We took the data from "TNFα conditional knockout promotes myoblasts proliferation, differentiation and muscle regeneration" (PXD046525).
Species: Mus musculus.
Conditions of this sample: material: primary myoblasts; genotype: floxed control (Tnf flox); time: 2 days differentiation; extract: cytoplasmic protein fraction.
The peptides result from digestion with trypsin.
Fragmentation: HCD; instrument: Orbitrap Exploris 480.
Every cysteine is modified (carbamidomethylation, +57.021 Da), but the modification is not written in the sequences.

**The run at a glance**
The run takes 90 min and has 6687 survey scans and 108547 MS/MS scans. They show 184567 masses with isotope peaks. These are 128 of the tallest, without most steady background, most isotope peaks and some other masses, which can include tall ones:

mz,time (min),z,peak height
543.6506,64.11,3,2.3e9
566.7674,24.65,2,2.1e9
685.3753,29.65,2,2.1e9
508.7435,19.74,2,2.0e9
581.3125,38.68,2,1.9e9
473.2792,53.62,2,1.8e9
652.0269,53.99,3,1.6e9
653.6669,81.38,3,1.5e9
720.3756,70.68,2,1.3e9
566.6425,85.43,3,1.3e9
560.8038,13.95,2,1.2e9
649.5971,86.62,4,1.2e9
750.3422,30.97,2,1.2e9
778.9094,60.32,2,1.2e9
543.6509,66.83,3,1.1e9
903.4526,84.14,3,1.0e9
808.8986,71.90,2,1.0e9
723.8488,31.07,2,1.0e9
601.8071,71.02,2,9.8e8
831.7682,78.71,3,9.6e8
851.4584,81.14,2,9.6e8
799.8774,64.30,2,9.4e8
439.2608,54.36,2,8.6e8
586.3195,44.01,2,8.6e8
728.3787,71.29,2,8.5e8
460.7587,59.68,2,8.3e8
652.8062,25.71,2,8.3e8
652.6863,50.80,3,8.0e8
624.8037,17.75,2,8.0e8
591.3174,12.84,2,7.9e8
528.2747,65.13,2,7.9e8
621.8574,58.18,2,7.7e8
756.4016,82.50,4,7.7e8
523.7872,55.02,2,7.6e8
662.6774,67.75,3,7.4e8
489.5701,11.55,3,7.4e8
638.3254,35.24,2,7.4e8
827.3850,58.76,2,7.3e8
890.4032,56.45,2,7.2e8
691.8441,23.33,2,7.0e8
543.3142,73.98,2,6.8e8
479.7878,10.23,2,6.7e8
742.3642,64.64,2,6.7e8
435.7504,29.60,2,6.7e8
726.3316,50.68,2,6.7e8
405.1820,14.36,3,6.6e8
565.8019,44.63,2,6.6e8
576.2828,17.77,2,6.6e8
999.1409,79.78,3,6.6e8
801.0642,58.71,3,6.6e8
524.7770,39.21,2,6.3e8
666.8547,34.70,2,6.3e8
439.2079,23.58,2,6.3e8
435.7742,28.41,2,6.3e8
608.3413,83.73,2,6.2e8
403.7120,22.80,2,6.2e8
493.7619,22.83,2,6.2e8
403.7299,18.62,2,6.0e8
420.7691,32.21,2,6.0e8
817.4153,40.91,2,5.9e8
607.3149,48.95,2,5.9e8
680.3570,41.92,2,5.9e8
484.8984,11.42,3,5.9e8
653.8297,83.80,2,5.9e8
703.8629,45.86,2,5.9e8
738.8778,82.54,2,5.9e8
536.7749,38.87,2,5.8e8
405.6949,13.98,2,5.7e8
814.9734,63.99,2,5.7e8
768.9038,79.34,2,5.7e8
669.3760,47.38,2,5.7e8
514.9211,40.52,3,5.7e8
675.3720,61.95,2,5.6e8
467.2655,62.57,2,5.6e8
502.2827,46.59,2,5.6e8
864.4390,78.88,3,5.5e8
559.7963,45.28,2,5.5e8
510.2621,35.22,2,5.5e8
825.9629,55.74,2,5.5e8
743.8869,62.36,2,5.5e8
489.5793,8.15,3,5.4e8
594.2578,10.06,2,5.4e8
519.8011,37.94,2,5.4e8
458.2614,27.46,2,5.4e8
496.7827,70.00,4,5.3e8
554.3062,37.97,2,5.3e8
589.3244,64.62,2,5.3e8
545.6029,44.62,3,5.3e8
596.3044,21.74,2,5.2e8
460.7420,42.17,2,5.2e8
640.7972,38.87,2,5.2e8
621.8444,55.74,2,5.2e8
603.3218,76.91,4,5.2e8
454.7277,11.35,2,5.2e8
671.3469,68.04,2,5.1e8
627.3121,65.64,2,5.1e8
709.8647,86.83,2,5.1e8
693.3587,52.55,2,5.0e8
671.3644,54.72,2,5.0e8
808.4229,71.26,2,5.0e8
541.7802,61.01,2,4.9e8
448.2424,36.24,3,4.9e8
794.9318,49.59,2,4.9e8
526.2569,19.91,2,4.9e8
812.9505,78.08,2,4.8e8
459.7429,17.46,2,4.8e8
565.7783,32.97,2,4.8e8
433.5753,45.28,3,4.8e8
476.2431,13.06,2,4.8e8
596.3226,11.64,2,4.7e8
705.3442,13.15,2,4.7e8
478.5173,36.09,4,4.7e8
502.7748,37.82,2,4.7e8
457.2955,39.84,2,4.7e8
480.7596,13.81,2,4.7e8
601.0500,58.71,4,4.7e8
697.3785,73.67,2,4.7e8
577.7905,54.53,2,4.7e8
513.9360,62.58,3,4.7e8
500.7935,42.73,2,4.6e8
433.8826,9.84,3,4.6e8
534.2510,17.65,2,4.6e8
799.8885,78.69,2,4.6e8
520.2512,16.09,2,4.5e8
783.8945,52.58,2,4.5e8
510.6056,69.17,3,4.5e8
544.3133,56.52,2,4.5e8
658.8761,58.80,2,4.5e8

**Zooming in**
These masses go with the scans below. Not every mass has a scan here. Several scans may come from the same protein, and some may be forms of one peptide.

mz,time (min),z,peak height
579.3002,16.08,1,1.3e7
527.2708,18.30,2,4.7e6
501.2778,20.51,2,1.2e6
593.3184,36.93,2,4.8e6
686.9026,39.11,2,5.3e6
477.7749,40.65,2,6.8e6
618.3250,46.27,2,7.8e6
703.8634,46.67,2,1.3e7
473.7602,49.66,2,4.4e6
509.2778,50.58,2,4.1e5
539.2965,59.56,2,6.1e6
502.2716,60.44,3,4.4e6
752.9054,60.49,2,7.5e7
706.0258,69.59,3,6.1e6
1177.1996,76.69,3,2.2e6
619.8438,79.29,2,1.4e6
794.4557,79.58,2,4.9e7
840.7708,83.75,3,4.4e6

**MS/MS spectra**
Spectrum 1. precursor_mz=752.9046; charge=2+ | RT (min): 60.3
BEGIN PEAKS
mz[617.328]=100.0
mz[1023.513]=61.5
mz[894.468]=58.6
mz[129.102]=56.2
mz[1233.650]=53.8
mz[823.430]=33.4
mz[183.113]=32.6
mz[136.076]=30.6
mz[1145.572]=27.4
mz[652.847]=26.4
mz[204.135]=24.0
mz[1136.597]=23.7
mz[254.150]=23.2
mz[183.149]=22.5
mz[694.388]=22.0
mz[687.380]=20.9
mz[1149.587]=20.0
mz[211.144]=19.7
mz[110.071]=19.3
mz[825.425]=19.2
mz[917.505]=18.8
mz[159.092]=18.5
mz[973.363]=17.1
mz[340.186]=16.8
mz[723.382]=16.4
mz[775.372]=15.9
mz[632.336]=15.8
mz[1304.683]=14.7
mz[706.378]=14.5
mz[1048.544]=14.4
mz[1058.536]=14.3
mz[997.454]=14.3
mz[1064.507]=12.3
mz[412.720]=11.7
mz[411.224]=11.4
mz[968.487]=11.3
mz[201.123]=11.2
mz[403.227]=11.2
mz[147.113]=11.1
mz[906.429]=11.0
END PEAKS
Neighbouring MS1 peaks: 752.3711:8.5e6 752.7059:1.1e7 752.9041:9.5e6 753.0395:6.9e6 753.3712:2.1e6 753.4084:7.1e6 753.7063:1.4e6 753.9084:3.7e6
Rank 1: VTAPLEAEYSGLVR (prob. 99%)
From: Integrin alpha-5 (Itga5, P11688)
Fragment assignments:
- imm Y, 136.076
- b2-H2O, 183.113
- PL-CO internal, 183.149
- b2, 201.123
- PL internal, 211.144
- b3-H2O, 254.150
- PLE internal, 340.186
- APLE internal, 411.224
- y11²⁺, 617.328
- y12²⁺, 652.847
- y6, 694.388
- y7, 823.430
- y8, 894.468
- y9, 1023.513
- y10, 1136.597
- y11, 1233.650
- y12, 1304.683
Looks chimeric with: KSDIYVCMISYAHNVAAQGK/3 at m/z 752.37, with y1 147.113, y2 204.135, y7 687.380, b6 706.378, b8 997.454, y10 1058.536, y11 1145.572

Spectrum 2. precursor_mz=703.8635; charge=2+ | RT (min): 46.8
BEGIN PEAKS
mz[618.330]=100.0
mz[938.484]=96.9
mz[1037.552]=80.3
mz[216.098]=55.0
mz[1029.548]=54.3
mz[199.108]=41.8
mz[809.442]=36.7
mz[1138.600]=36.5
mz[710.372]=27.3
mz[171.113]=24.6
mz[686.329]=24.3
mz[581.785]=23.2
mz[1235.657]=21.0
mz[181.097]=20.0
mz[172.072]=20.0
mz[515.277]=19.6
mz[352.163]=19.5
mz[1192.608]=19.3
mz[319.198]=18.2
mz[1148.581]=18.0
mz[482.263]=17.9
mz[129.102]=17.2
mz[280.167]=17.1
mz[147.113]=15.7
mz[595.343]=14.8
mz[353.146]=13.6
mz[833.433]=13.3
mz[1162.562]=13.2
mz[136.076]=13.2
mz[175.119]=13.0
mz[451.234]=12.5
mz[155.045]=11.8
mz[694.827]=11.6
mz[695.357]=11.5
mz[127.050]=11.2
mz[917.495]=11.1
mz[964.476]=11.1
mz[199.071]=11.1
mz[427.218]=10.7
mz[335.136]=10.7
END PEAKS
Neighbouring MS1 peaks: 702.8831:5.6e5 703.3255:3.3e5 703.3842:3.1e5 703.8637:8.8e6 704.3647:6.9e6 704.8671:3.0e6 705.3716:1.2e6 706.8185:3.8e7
Rank 1: GNPTVEVDLYTAK (prob. 99%)
From: Alpha-enolase (Eno1, P17182) (or a close relative)
Fragment assignments:
- y1-H2O, 129.102
- imm Y, 136.076
- y1, 147.113
- b2-NH3, 155.045
- PT-CO internal, 171.113
- b2, 172.072
- PT-H2O internal, 181.097
- PT internal, 199.108
- y3, 319.198
- b4-H2O, 352.163
- b4-NH3, 353.146
- PTVE internal, 427.218
- b5-H2O, 451.234
- y4, 482.263
- y5, 595.343
- y11²⁺, 618.330
- y6, 710.372
- y7, 809.442
- y8, 938.484
- y9, 1037.552
- y10, 1138.600
- y11, 1235.657

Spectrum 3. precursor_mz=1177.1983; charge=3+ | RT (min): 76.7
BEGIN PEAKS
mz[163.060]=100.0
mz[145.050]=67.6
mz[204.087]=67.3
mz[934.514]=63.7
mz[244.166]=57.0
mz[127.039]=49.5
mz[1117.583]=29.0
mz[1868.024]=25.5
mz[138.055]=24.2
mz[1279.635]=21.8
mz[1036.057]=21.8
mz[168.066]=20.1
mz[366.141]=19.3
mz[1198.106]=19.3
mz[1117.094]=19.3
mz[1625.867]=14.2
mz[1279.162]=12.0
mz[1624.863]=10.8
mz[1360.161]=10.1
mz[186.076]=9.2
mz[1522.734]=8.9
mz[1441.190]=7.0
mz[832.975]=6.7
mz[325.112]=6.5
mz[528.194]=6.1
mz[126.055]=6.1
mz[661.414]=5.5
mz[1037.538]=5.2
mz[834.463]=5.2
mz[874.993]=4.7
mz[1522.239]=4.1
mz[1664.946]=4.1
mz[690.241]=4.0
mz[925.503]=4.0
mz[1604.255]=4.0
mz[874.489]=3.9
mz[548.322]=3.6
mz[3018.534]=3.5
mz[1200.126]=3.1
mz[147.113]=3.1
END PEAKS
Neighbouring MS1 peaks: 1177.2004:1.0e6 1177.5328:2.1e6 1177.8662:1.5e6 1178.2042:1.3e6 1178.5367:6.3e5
Rank 1: LSPIHIALN(+1864.63)FSLDPK (prob. 90%)
From: Integrin alpha-5 (Itga5, P11688)
Fragment assignments:
- ox HexNAc fragment, 138.055
- y1, 147.113
- ox HexNAc-2H2O, 168.066
- ox HexNAc-H2O, 186.076
- ox HexNAc, 204.087
- y2, 244.166
- ox HexHexNAc, 366.141
- ox Hex2HexNAc, 528.194
- b5, 548.322
- b6, 661.414
- Y0²⁺, 832.975
- Y1²⁺, 934.514
- Y2²⁺, 1036.057
- Y3²⁺, 1117.094
- Y4²⁺, 1198.106
- Y0, 1664.946
- Y1, 1868.024

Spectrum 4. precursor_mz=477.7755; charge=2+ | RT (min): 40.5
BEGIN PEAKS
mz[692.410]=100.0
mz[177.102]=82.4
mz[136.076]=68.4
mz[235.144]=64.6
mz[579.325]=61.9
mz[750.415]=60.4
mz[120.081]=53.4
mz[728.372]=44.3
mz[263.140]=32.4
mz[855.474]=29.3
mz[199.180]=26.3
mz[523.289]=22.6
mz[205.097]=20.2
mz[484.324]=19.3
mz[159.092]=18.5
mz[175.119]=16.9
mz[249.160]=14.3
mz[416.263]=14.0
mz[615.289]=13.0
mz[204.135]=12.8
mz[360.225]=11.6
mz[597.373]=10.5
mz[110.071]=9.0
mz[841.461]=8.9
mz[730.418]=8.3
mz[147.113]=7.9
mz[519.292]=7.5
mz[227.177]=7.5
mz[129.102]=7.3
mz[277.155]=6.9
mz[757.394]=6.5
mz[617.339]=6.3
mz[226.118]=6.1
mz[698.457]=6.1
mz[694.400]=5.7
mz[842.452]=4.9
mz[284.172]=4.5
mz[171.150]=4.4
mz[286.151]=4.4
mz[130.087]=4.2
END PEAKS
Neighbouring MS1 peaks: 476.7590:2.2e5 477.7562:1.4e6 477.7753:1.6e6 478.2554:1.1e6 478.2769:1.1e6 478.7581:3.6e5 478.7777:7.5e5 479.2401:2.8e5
Rank 1: VYIYLQR (prob. 99%)
From: Integrin alpha-5 (Itga5, P11688)
Fragment assignments:
- imm Y, 136.076
- y1, 175.119
- a2, 235.144
- YI-CO internal, 249.160
- b2, 263.140
- YI internal, 277.155
- y2-NH3, 286.151
- y3, 416.263
- y4, 579.325
- y5, 692.410
- y6, 855.474

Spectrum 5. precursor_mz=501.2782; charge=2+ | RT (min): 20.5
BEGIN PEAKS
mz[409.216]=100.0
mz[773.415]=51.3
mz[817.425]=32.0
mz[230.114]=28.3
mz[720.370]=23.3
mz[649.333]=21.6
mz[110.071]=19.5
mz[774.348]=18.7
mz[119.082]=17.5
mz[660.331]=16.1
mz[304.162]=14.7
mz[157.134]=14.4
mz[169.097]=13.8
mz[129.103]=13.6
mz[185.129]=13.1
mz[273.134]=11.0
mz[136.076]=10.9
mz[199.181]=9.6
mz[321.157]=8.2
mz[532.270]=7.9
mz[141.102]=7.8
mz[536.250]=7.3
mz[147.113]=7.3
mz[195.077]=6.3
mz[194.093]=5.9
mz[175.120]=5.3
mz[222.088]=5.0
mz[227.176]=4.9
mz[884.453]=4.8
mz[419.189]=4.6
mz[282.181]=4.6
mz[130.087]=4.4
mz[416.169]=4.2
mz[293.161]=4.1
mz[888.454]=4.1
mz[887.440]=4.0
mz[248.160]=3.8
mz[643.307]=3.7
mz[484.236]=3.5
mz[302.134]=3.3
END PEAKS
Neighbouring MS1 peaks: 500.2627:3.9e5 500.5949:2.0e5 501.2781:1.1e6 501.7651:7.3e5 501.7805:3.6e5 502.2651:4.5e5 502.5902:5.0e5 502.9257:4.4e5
Rank 1: LAPALCTQK (prob. 99%)
From: a variant or close relative of Alpha-enolase (Eno1, P17182)
Fragment assignments:
- y1-H2O, 129.103
- y1-NH3, 130.087
- AP-CO internal, 141.102
- y1, 147.113
- a2, 157.134
- AP internal, 169.097
- b2, 185.129
- TQ internal, 230.114
- b3, 282.181
- y7²⁺, 409.216
- y4, 536.250
- y5, 649.333
- y6, 720.370
- y7, 817.425
- y8, 888.454

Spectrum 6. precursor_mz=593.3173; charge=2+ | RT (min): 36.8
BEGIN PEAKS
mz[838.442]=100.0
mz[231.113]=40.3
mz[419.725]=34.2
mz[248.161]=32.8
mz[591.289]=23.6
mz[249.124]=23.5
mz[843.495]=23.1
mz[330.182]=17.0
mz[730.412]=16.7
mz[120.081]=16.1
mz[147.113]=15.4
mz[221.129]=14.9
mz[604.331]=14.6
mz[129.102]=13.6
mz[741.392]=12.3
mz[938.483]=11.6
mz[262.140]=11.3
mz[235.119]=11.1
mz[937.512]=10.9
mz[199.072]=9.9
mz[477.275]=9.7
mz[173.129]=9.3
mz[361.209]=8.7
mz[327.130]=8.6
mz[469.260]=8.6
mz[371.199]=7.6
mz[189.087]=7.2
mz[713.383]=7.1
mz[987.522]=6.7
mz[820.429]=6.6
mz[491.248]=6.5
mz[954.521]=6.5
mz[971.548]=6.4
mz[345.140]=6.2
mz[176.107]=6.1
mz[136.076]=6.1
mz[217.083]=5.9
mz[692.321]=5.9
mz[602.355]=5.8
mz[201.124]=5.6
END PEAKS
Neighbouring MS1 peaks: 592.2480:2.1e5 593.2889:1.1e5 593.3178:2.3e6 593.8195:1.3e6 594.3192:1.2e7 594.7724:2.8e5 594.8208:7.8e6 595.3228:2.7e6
Rank 1: FTVPHLQDTK (prob. 99%)
From: Integrin alpha-5 (Itga5, P11688)
Fragment assignments:
- imm F, 120.081
- y1-H2O, 129.102
- y1, 147.113
- TV-CO internal, 173.129
- DT-CO internal, 189.087
- DT-H2O internal, 199.072
- TV internal, 201.124
- DT internal, 217.083
- a2, 221.129
- b2-H2O, 231.113
- PH internal, 235.119
- y2, 248.161
- b2, 249.124
- QDT-H2O internal, 327.130
- b3-H2O, 330.182
- QDT internal, 345.140
- y6²⁺, 371.199
- y7²⁺, 419.725
- y8²⁺, 469.260
- y4, 491.248
- PHLQD internal, 591.289
- y5, 604.331
- y6, 741.392
- y7-H2O, 820.429
- y7, 838.442
- y8, 937.512
- b8, 938.483

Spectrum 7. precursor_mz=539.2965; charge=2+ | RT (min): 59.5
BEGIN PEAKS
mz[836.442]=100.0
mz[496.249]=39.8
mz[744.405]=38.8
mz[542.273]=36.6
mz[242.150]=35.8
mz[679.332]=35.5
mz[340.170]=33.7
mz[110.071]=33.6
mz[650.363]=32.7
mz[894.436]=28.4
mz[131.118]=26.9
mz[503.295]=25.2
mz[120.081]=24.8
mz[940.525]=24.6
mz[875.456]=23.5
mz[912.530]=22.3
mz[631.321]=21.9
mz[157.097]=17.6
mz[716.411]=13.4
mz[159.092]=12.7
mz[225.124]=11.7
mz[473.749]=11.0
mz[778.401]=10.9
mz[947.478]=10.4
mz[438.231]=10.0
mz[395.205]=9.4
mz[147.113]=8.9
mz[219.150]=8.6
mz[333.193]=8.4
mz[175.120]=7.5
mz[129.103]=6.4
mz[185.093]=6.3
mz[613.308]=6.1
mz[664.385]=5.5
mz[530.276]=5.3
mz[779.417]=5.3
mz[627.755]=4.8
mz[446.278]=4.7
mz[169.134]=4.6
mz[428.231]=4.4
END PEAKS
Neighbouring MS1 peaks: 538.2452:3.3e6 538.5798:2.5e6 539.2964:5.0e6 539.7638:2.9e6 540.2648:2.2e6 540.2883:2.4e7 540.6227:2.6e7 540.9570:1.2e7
Rank 1: LQWFGATVR (prob. 99%)
From: Integrin alpha-5 (Itga5, P11688)
Fragment assignments:
- imm F, 120.081
- imm W, 159.092
- y1, 175.120
- b2-NH3, 225.124
- b2, 242.150
- b3, 428.231
- y4, 446.278
- y8-H2O²⁺, 473.749
- y5, 503.295
- y6, 650.363
- y7, 836.442
- y8-NH3, 947.478

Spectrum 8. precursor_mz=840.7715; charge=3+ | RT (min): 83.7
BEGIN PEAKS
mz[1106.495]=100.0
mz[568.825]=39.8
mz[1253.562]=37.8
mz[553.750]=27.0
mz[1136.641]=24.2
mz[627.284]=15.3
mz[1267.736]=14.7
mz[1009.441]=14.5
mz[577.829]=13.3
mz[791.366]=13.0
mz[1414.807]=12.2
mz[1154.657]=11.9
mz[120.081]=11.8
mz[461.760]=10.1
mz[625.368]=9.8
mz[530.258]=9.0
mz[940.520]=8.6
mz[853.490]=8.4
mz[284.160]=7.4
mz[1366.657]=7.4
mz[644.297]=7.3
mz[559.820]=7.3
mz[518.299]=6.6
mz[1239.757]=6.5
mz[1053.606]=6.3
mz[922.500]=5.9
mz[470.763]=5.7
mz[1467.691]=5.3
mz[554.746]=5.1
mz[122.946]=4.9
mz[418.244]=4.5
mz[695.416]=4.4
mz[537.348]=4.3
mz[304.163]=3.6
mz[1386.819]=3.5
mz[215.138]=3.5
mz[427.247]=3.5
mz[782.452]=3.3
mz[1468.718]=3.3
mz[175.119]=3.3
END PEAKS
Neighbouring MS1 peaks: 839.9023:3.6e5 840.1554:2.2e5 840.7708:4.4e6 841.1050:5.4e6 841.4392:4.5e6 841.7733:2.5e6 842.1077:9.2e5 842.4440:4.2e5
Rank 1: GRPIISASASLTIFPSMFNPEER (prob. 99%)
From: Integrin alpha-5 (Itga5, P11688)
Fragment assignments:
- imm F, 120.081
- y1, 175.119
- LT internal, 215.138
- y2, 304.163
- b9-H2O²⁺, 418.244
- b9²⁺, 427.247
- b10-H2O²⁺, 461.760
- b10²⁺, 470.763
- b11-H2O²⁺, 518.299
- y4, 530.258
- b5, 537.348
- y9²⁺, 553.750
- b12-H2O²⁺, 568.825
- b12²⁺, 577.829
- b13-H2O²⁺, 625.368
- y10²⁺, 627.284
- y5, 644.297
- b7, 695.416
- b8, 782.452
- y6, 791.366
- b9, 853.490
- b10, 940.520
- y8, 1009.441
- b11, 1053.606
- y9, 1106.495
- b12-H2O, 1136.641
- b12, 1154.657
- y10, 1253.562
- b13, 1267.736
- y11, 1366.657
- a14, 1386.819
- b14, 1414.807
- y12, 1467.691

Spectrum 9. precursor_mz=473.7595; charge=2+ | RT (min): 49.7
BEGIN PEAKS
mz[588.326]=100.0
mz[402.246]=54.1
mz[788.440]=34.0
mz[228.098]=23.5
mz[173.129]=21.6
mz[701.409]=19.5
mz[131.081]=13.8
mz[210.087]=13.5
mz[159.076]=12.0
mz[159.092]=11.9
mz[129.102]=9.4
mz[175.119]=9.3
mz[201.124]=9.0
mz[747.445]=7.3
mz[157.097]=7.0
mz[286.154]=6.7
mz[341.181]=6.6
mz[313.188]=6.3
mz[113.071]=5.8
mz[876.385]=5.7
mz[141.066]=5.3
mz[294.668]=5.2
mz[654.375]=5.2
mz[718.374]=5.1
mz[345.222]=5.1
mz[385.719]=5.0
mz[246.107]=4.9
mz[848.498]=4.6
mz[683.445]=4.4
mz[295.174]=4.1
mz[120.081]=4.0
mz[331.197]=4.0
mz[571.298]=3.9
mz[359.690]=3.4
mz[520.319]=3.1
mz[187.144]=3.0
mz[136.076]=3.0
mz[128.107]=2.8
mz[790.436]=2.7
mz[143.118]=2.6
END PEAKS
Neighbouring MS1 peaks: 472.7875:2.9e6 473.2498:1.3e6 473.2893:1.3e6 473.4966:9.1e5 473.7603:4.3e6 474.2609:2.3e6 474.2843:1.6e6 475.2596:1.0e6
Rank 1: GTSLWGGLR (prob. 99%)
From: Integrin alpha-5 (Itga5, P11688)
Fragment assignments:
- a2, 131.081
- b2-H2O, 141.066
- b2, 159.076
- imm W, 159.092
- SL-CO internal, 173.129
- y1, 175.119
- SL internal, 201.124
- b3-H2O, 228.098
- b3, 246.107
- y5-NH3²⁺, 286.154
- y5²⁺, 294.668
- b4-H2O, 341.181
- y3, 345.222
- y7-H2O²⁺, 385.719
- y4, 402.246
- y5-NH3, 571.298
- y5, 588.326
- y6, 701.409
- y7, 788.440

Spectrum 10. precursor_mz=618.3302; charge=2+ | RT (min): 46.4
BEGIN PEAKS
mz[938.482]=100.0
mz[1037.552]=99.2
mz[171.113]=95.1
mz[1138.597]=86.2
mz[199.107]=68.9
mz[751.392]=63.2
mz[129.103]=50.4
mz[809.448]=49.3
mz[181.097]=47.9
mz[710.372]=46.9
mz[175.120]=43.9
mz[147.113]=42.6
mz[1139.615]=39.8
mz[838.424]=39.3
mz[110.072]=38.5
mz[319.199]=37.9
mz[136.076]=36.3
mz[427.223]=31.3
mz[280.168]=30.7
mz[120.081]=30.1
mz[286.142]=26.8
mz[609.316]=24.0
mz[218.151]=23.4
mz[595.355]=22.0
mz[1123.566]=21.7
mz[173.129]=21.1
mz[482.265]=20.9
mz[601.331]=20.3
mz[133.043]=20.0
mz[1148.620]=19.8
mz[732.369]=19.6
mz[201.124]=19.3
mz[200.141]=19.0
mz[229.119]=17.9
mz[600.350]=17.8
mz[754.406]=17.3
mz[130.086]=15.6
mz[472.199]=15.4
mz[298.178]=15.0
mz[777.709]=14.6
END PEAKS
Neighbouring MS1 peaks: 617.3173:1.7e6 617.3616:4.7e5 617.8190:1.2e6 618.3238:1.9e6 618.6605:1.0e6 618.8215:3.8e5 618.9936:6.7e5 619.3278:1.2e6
Relative to scan 2, this peptide measures about 171.07 Da lighter. Shared peaks include scan 2's y3, y4, y5, y6, y7, y8, y9 and y10.
Rank 1: PTVEVDLYTAK (prob. 99%)
From: Alpha-enolase (Eno1, P17182) (or a close relative)
Fragment assignments:
- y1-H2O, 129.103
- y1-NH3, 130.086
- imm Y, 136.076
- y1, 147.113
- a2, 171.113
- b2-H2O, 181.097
- b2, 199.107
- y2-H2O, 200.141
- y2-NH3, 201.124
- y2, 218.151
- VE internal, 229.119
- b3-H2O, 280.168
- b3, 298.178
- y3, 319.199
- b4, 427.223
- y4, 482.265
- y5, 595.355
- precursor-H2O²⁺, 609.316
- y6, 710.372
- b7, 754.406
- y7, 809.448
- y8, 938.482
- y9, 1037.552
- y10, 1138.597

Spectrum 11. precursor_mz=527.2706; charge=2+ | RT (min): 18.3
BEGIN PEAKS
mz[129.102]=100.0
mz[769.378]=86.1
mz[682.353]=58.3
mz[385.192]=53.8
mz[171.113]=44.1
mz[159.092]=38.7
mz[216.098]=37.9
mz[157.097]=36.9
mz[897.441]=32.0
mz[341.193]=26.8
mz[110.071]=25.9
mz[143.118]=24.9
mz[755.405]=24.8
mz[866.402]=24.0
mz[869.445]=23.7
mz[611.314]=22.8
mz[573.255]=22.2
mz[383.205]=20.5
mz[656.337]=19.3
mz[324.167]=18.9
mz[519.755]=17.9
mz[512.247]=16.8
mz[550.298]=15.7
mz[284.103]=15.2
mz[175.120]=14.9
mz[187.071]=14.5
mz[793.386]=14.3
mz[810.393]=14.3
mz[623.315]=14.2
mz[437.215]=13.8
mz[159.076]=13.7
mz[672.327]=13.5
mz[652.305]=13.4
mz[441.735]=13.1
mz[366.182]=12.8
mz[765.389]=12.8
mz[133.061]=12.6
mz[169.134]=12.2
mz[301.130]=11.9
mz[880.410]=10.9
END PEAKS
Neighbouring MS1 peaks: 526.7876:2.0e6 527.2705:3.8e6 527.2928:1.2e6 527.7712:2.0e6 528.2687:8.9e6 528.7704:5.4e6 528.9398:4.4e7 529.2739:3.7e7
Rank 1: GVSQAVEHIN (prob. 99%)
From: Alpha-enolase (Eno1, P17182)
Fragment assignments:
- imm H, 110.071
- a2, 129.102
- y1, 133.061
- b2, 157.097
- y3-NH3, 366.182
- y3, 383.205
- AVEH internal, 437.215
- y4, 512.247
- y5, 611.314
- y6, 682.353
- y7-NH3, 793.386
- y8-NH3, 880.410
- y8, 897.441

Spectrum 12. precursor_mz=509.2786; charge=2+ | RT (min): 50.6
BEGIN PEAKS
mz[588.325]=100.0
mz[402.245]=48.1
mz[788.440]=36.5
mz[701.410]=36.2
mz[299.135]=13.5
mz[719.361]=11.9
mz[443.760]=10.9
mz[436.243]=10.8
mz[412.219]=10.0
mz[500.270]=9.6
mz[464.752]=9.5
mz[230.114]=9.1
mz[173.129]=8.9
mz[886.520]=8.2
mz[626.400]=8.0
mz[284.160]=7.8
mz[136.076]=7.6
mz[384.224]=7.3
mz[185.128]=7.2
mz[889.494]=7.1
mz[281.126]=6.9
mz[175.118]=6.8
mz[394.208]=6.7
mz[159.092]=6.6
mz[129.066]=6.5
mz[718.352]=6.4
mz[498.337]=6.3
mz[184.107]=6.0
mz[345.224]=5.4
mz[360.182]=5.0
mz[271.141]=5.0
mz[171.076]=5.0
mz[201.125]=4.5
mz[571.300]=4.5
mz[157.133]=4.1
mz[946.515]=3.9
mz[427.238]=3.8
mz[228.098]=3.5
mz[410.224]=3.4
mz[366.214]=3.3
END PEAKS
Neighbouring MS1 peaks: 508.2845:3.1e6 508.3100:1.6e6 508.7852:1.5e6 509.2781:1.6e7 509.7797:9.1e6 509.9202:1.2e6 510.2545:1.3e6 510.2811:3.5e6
Compared with scan 9, the neutral mass is about 71.04 Da heavier. The peaks in common include scan 9's y1, y3, y4, y5, y6 and y7. Shifted by that mass: that scan's b2 to 230.114 (b3 here).
Rank 1: AGTSLWGGLR (prob. 99%)
From: Integrin alpha-5 (Itga5, P11688)
Fragment assignments:
- b2, 129.066
- imm W, 159.092
- SL-CO internal, 173.129
- y1, 175.118
- SL internal, 201.125
- b3, 230.114
- b4-H2O, 299.135
- y3, 345.224
- y4, 402.245
- b5-H2O, 412.219
- y8-H2O²⁺, 436.243
- y9-H2O²⁺, 464.752
- precursor-H2O²⁺, 500.270
- y5-NH3, 571.300
- y5, 588.325
- y6, 701.410
- y7, 788.440
- y8, 889.494
- y9, 946.515

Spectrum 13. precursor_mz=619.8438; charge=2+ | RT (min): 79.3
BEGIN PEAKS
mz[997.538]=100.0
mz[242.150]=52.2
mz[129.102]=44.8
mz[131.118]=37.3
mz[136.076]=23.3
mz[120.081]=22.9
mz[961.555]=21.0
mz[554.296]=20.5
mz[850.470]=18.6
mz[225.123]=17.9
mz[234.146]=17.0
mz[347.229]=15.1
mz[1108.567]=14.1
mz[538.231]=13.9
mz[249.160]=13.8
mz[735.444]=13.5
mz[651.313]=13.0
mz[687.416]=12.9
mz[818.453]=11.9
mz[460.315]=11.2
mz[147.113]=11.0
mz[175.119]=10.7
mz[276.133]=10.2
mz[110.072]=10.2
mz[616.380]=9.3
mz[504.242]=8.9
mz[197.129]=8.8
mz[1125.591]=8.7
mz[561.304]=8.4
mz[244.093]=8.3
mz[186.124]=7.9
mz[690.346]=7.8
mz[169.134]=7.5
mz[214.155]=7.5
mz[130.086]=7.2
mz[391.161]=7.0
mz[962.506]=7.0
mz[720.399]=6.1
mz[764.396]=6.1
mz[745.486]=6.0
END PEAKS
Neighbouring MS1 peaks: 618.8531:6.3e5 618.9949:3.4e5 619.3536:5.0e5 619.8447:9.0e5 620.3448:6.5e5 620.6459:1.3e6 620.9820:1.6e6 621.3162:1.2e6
Rank 1: IQFDFQILSK (prob. 99%)
From: Integrin alpha-5 (Itga5, P11688)
Fragment assignments:
- imm F, 120.081
- y1-H2O, 129.102
- y1-NH3, 130.086
- y1, 147.113
- a2, 214.155
- b2-NH3, 225.123
- y2, 234.146
- b2, 242.150
- QF internal, 276.133
- y3, 347.229
- QFD internal, 391.161
- y4, 460.315
- b4, 504.242
- QFDF internal, 538.231
- y9-H2O²⁺, 554.296
- b5, 651.313
- y6, 735.444
- y7, 850.470
- y8, 997.538
- y9-NH3, 1108.567
- y9, 1125.591

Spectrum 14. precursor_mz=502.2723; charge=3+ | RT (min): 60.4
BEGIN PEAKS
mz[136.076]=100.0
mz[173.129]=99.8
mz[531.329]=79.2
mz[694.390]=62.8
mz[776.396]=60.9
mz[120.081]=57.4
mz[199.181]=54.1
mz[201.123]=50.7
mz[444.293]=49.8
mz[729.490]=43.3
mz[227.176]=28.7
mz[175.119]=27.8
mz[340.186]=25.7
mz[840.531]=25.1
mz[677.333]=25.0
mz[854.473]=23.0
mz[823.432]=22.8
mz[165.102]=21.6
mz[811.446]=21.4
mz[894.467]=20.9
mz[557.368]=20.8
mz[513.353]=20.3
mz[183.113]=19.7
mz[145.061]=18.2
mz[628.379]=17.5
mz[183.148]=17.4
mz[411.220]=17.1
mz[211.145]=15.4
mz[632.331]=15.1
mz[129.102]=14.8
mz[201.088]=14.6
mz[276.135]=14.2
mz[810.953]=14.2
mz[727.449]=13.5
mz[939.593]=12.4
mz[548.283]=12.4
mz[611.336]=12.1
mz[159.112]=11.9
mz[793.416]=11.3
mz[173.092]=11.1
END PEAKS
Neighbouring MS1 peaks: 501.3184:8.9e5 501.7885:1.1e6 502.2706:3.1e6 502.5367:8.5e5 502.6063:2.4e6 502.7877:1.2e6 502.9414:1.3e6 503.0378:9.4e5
Same neutral mass as scan 1, at another charge and at about the same time. Recurring here: scan 1's b2, y6, y7 and y8.
Rank 1: VTAPLEAEYSGLVR (prob. 99%)
From: Integrin alpha-5 (Itga5, P11688)
Fragment assignments:
- imm Y, 136.076
- SG internal, 145.061
- TA internal, 173.092
- a2, 173.129
- y1, 175.119
- b2-H2O, 183.113
- PL-CO internal, 183.148
- EA internal, 201.088
- b2, 201.123
- PL internal, 211.145
- PLE internal, 340.186
- y4, 444.293
- y5, 531.329
- b6, 611.336
- y6, 694.390
- b8-H2O, 793.416
- y7, 823.432
- y8, 894.467

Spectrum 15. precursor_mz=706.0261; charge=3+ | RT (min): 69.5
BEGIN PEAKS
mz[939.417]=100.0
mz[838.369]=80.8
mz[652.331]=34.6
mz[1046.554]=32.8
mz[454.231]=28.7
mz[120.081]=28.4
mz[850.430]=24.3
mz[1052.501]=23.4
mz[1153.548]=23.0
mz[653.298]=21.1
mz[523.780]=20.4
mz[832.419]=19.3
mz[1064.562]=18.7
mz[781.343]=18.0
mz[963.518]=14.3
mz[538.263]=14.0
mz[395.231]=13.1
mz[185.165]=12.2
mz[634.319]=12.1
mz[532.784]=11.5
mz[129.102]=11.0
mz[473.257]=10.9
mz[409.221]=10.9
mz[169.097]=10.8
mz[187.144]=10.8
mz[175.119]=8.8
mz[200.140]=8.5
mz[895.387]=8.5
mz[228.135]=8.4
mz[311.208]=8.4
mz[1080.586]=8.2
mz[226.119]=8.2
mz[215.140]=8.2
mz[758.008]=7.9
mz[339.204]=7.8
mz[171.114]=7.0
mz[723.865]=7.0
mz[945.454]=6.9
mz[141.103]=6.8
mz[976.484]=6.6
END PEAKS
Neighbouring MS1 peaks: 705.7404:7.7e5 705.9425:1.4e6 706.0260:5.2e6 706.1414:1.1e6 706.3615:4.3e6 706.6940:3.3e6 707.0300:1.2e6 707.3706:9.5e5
Rank 1: PAGIDPTPTLTLTGQDEFSR (prob. 99%)
From: Integrin alpha-5 (Itga5, P11688)
Fragment assignments:
- imm F, 120.081
- a2, 141.103
- b2, 169.097
- GI internal, 171.114
- y1, 175.119
- TL-CO internal, 187.144
- TL internal, 215.140
- b3, 226.119
- a4, 311.208
- b4, 339.204
- y3, 409.221
- b5, 454.231
- y4, 538.263
- b7-H2O, 634.319
- b7, 652.331
- y13-H2O²⁺, 723.865
- y6, 781.343
- b9-H2O, 832.419
- y7, 838.369
- b9, 850.430
- y8, 939.417
- b10, 963.518
- b11-H2O, 1046.554
- y9, 1052.501
- b11, 1064.562
- y10, 1153.548

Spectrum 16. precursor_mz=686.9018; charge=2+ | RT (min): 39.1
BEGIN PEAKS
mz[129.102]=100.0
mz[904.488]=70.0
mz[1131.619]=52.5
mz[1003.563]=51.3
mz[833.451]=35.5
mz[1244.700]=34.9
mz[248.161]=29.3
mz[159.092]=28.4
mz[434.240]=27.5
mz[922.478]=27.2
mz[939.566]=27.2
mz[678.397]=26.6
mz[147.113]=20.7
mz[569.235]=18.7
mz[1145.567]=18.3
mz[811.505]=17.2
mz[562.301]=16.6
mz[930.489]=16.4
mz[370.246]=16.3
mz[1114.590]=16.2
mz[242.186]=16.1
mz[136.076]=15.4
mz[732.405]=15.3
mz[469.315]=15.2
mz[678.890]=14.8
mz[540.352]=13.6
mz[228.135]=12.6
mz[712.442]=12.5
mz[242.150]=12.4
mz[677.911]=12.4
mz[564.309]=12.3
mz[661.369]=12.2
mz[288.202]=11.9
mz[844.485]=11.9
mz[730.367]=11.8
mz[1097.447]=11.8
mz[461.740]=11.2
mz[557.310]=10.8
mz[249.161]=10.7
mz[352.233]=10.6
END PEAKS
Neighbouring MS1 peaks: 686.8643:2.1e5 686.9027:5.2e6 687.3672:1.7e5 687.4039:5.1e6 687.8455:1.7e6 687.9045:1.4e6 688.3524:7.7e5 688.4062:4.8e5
Rank 1: KLQVATAVQWTK (prob. 99%)
From: Integrin alpha-5 (Itga5, P11688)
Fragment assignments:
- y1-H2O, 129.102
- y1, 147.113
- imm W, 159.092
- QV internal, 228.135
- LQ internal, 242.150
- b2, 242.186
- y2, 248.161
- b3-H2O, 352.233
- b3, 370.246
- y3, 434.240
- b4, 469.315
- b5, 540.352
- y10-H2O²⁺, 557.310
- y4, 562.301
- y5, 661.369
- b7, 712.442
- y6, 732.405
- b8, 811.505
- y7, 833.451
- y8, 904.488
- b9, 939.566
- y9, 1003.563
- y10-NH3, 1114.590
- y10, 1131.619
- y11, 1244.700

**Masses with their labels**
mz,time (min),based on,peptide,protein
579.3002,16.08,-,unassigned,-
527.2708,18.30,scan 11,GVSQAVEHIN,Eno1
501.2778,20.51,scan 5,LAPALCTQK,a variant or close relative of Eno1
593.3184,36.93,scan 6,FTVPHLQDTK,Itga5
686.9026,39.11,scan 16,KLQVATAVQWTK,Itga5
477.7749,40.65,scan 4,VYIYLQR,Itga5
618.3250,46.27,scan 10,PTVEVDLYTAK,Eno1 (or a close relative)
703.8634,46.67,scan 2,GNPTVEVDLYTAK,Eno1 (or a close relative)
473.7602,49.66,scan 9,GTSLWGGLR,Itga5
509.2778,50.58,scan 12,AGTSLWGGLR,Itga5
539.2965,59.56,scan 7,LQWFGATVR,Itga5
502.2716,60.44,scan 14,VTAPLEAEYSGLVR,Itga5
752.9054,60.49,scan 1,VTAPLEAEYSGLVR,Itga5
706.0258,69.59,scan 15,PAGIDPTPTLTLTGQDEFSR,Itga5
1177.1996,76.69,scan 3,LSPIHIALN(+1864.63)FSLDPK,Itga5
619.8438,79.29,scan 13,IQFDFQILSK,Itga5
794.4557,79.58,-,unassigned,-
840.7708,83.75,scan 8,GRPIISASASLTIFPSMFNPEER,Itga5

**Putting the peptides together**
- Scans 1, 3, 4, 6, 7, 8, 9, 12, 13, 14, 15 and 16: 11 peptides of Integrin alpha-5 (Itga5, P11688). These scans cover residues 142-150, 368-394, 492-514, 604-618, 698-711, 742-761, 764-773 and 983-994 of its 1053 residues.
- Scans 2, 5, 10 and 11: 4 peptides of Alpha-enolase (Eno1, P17182) or of its close relatives.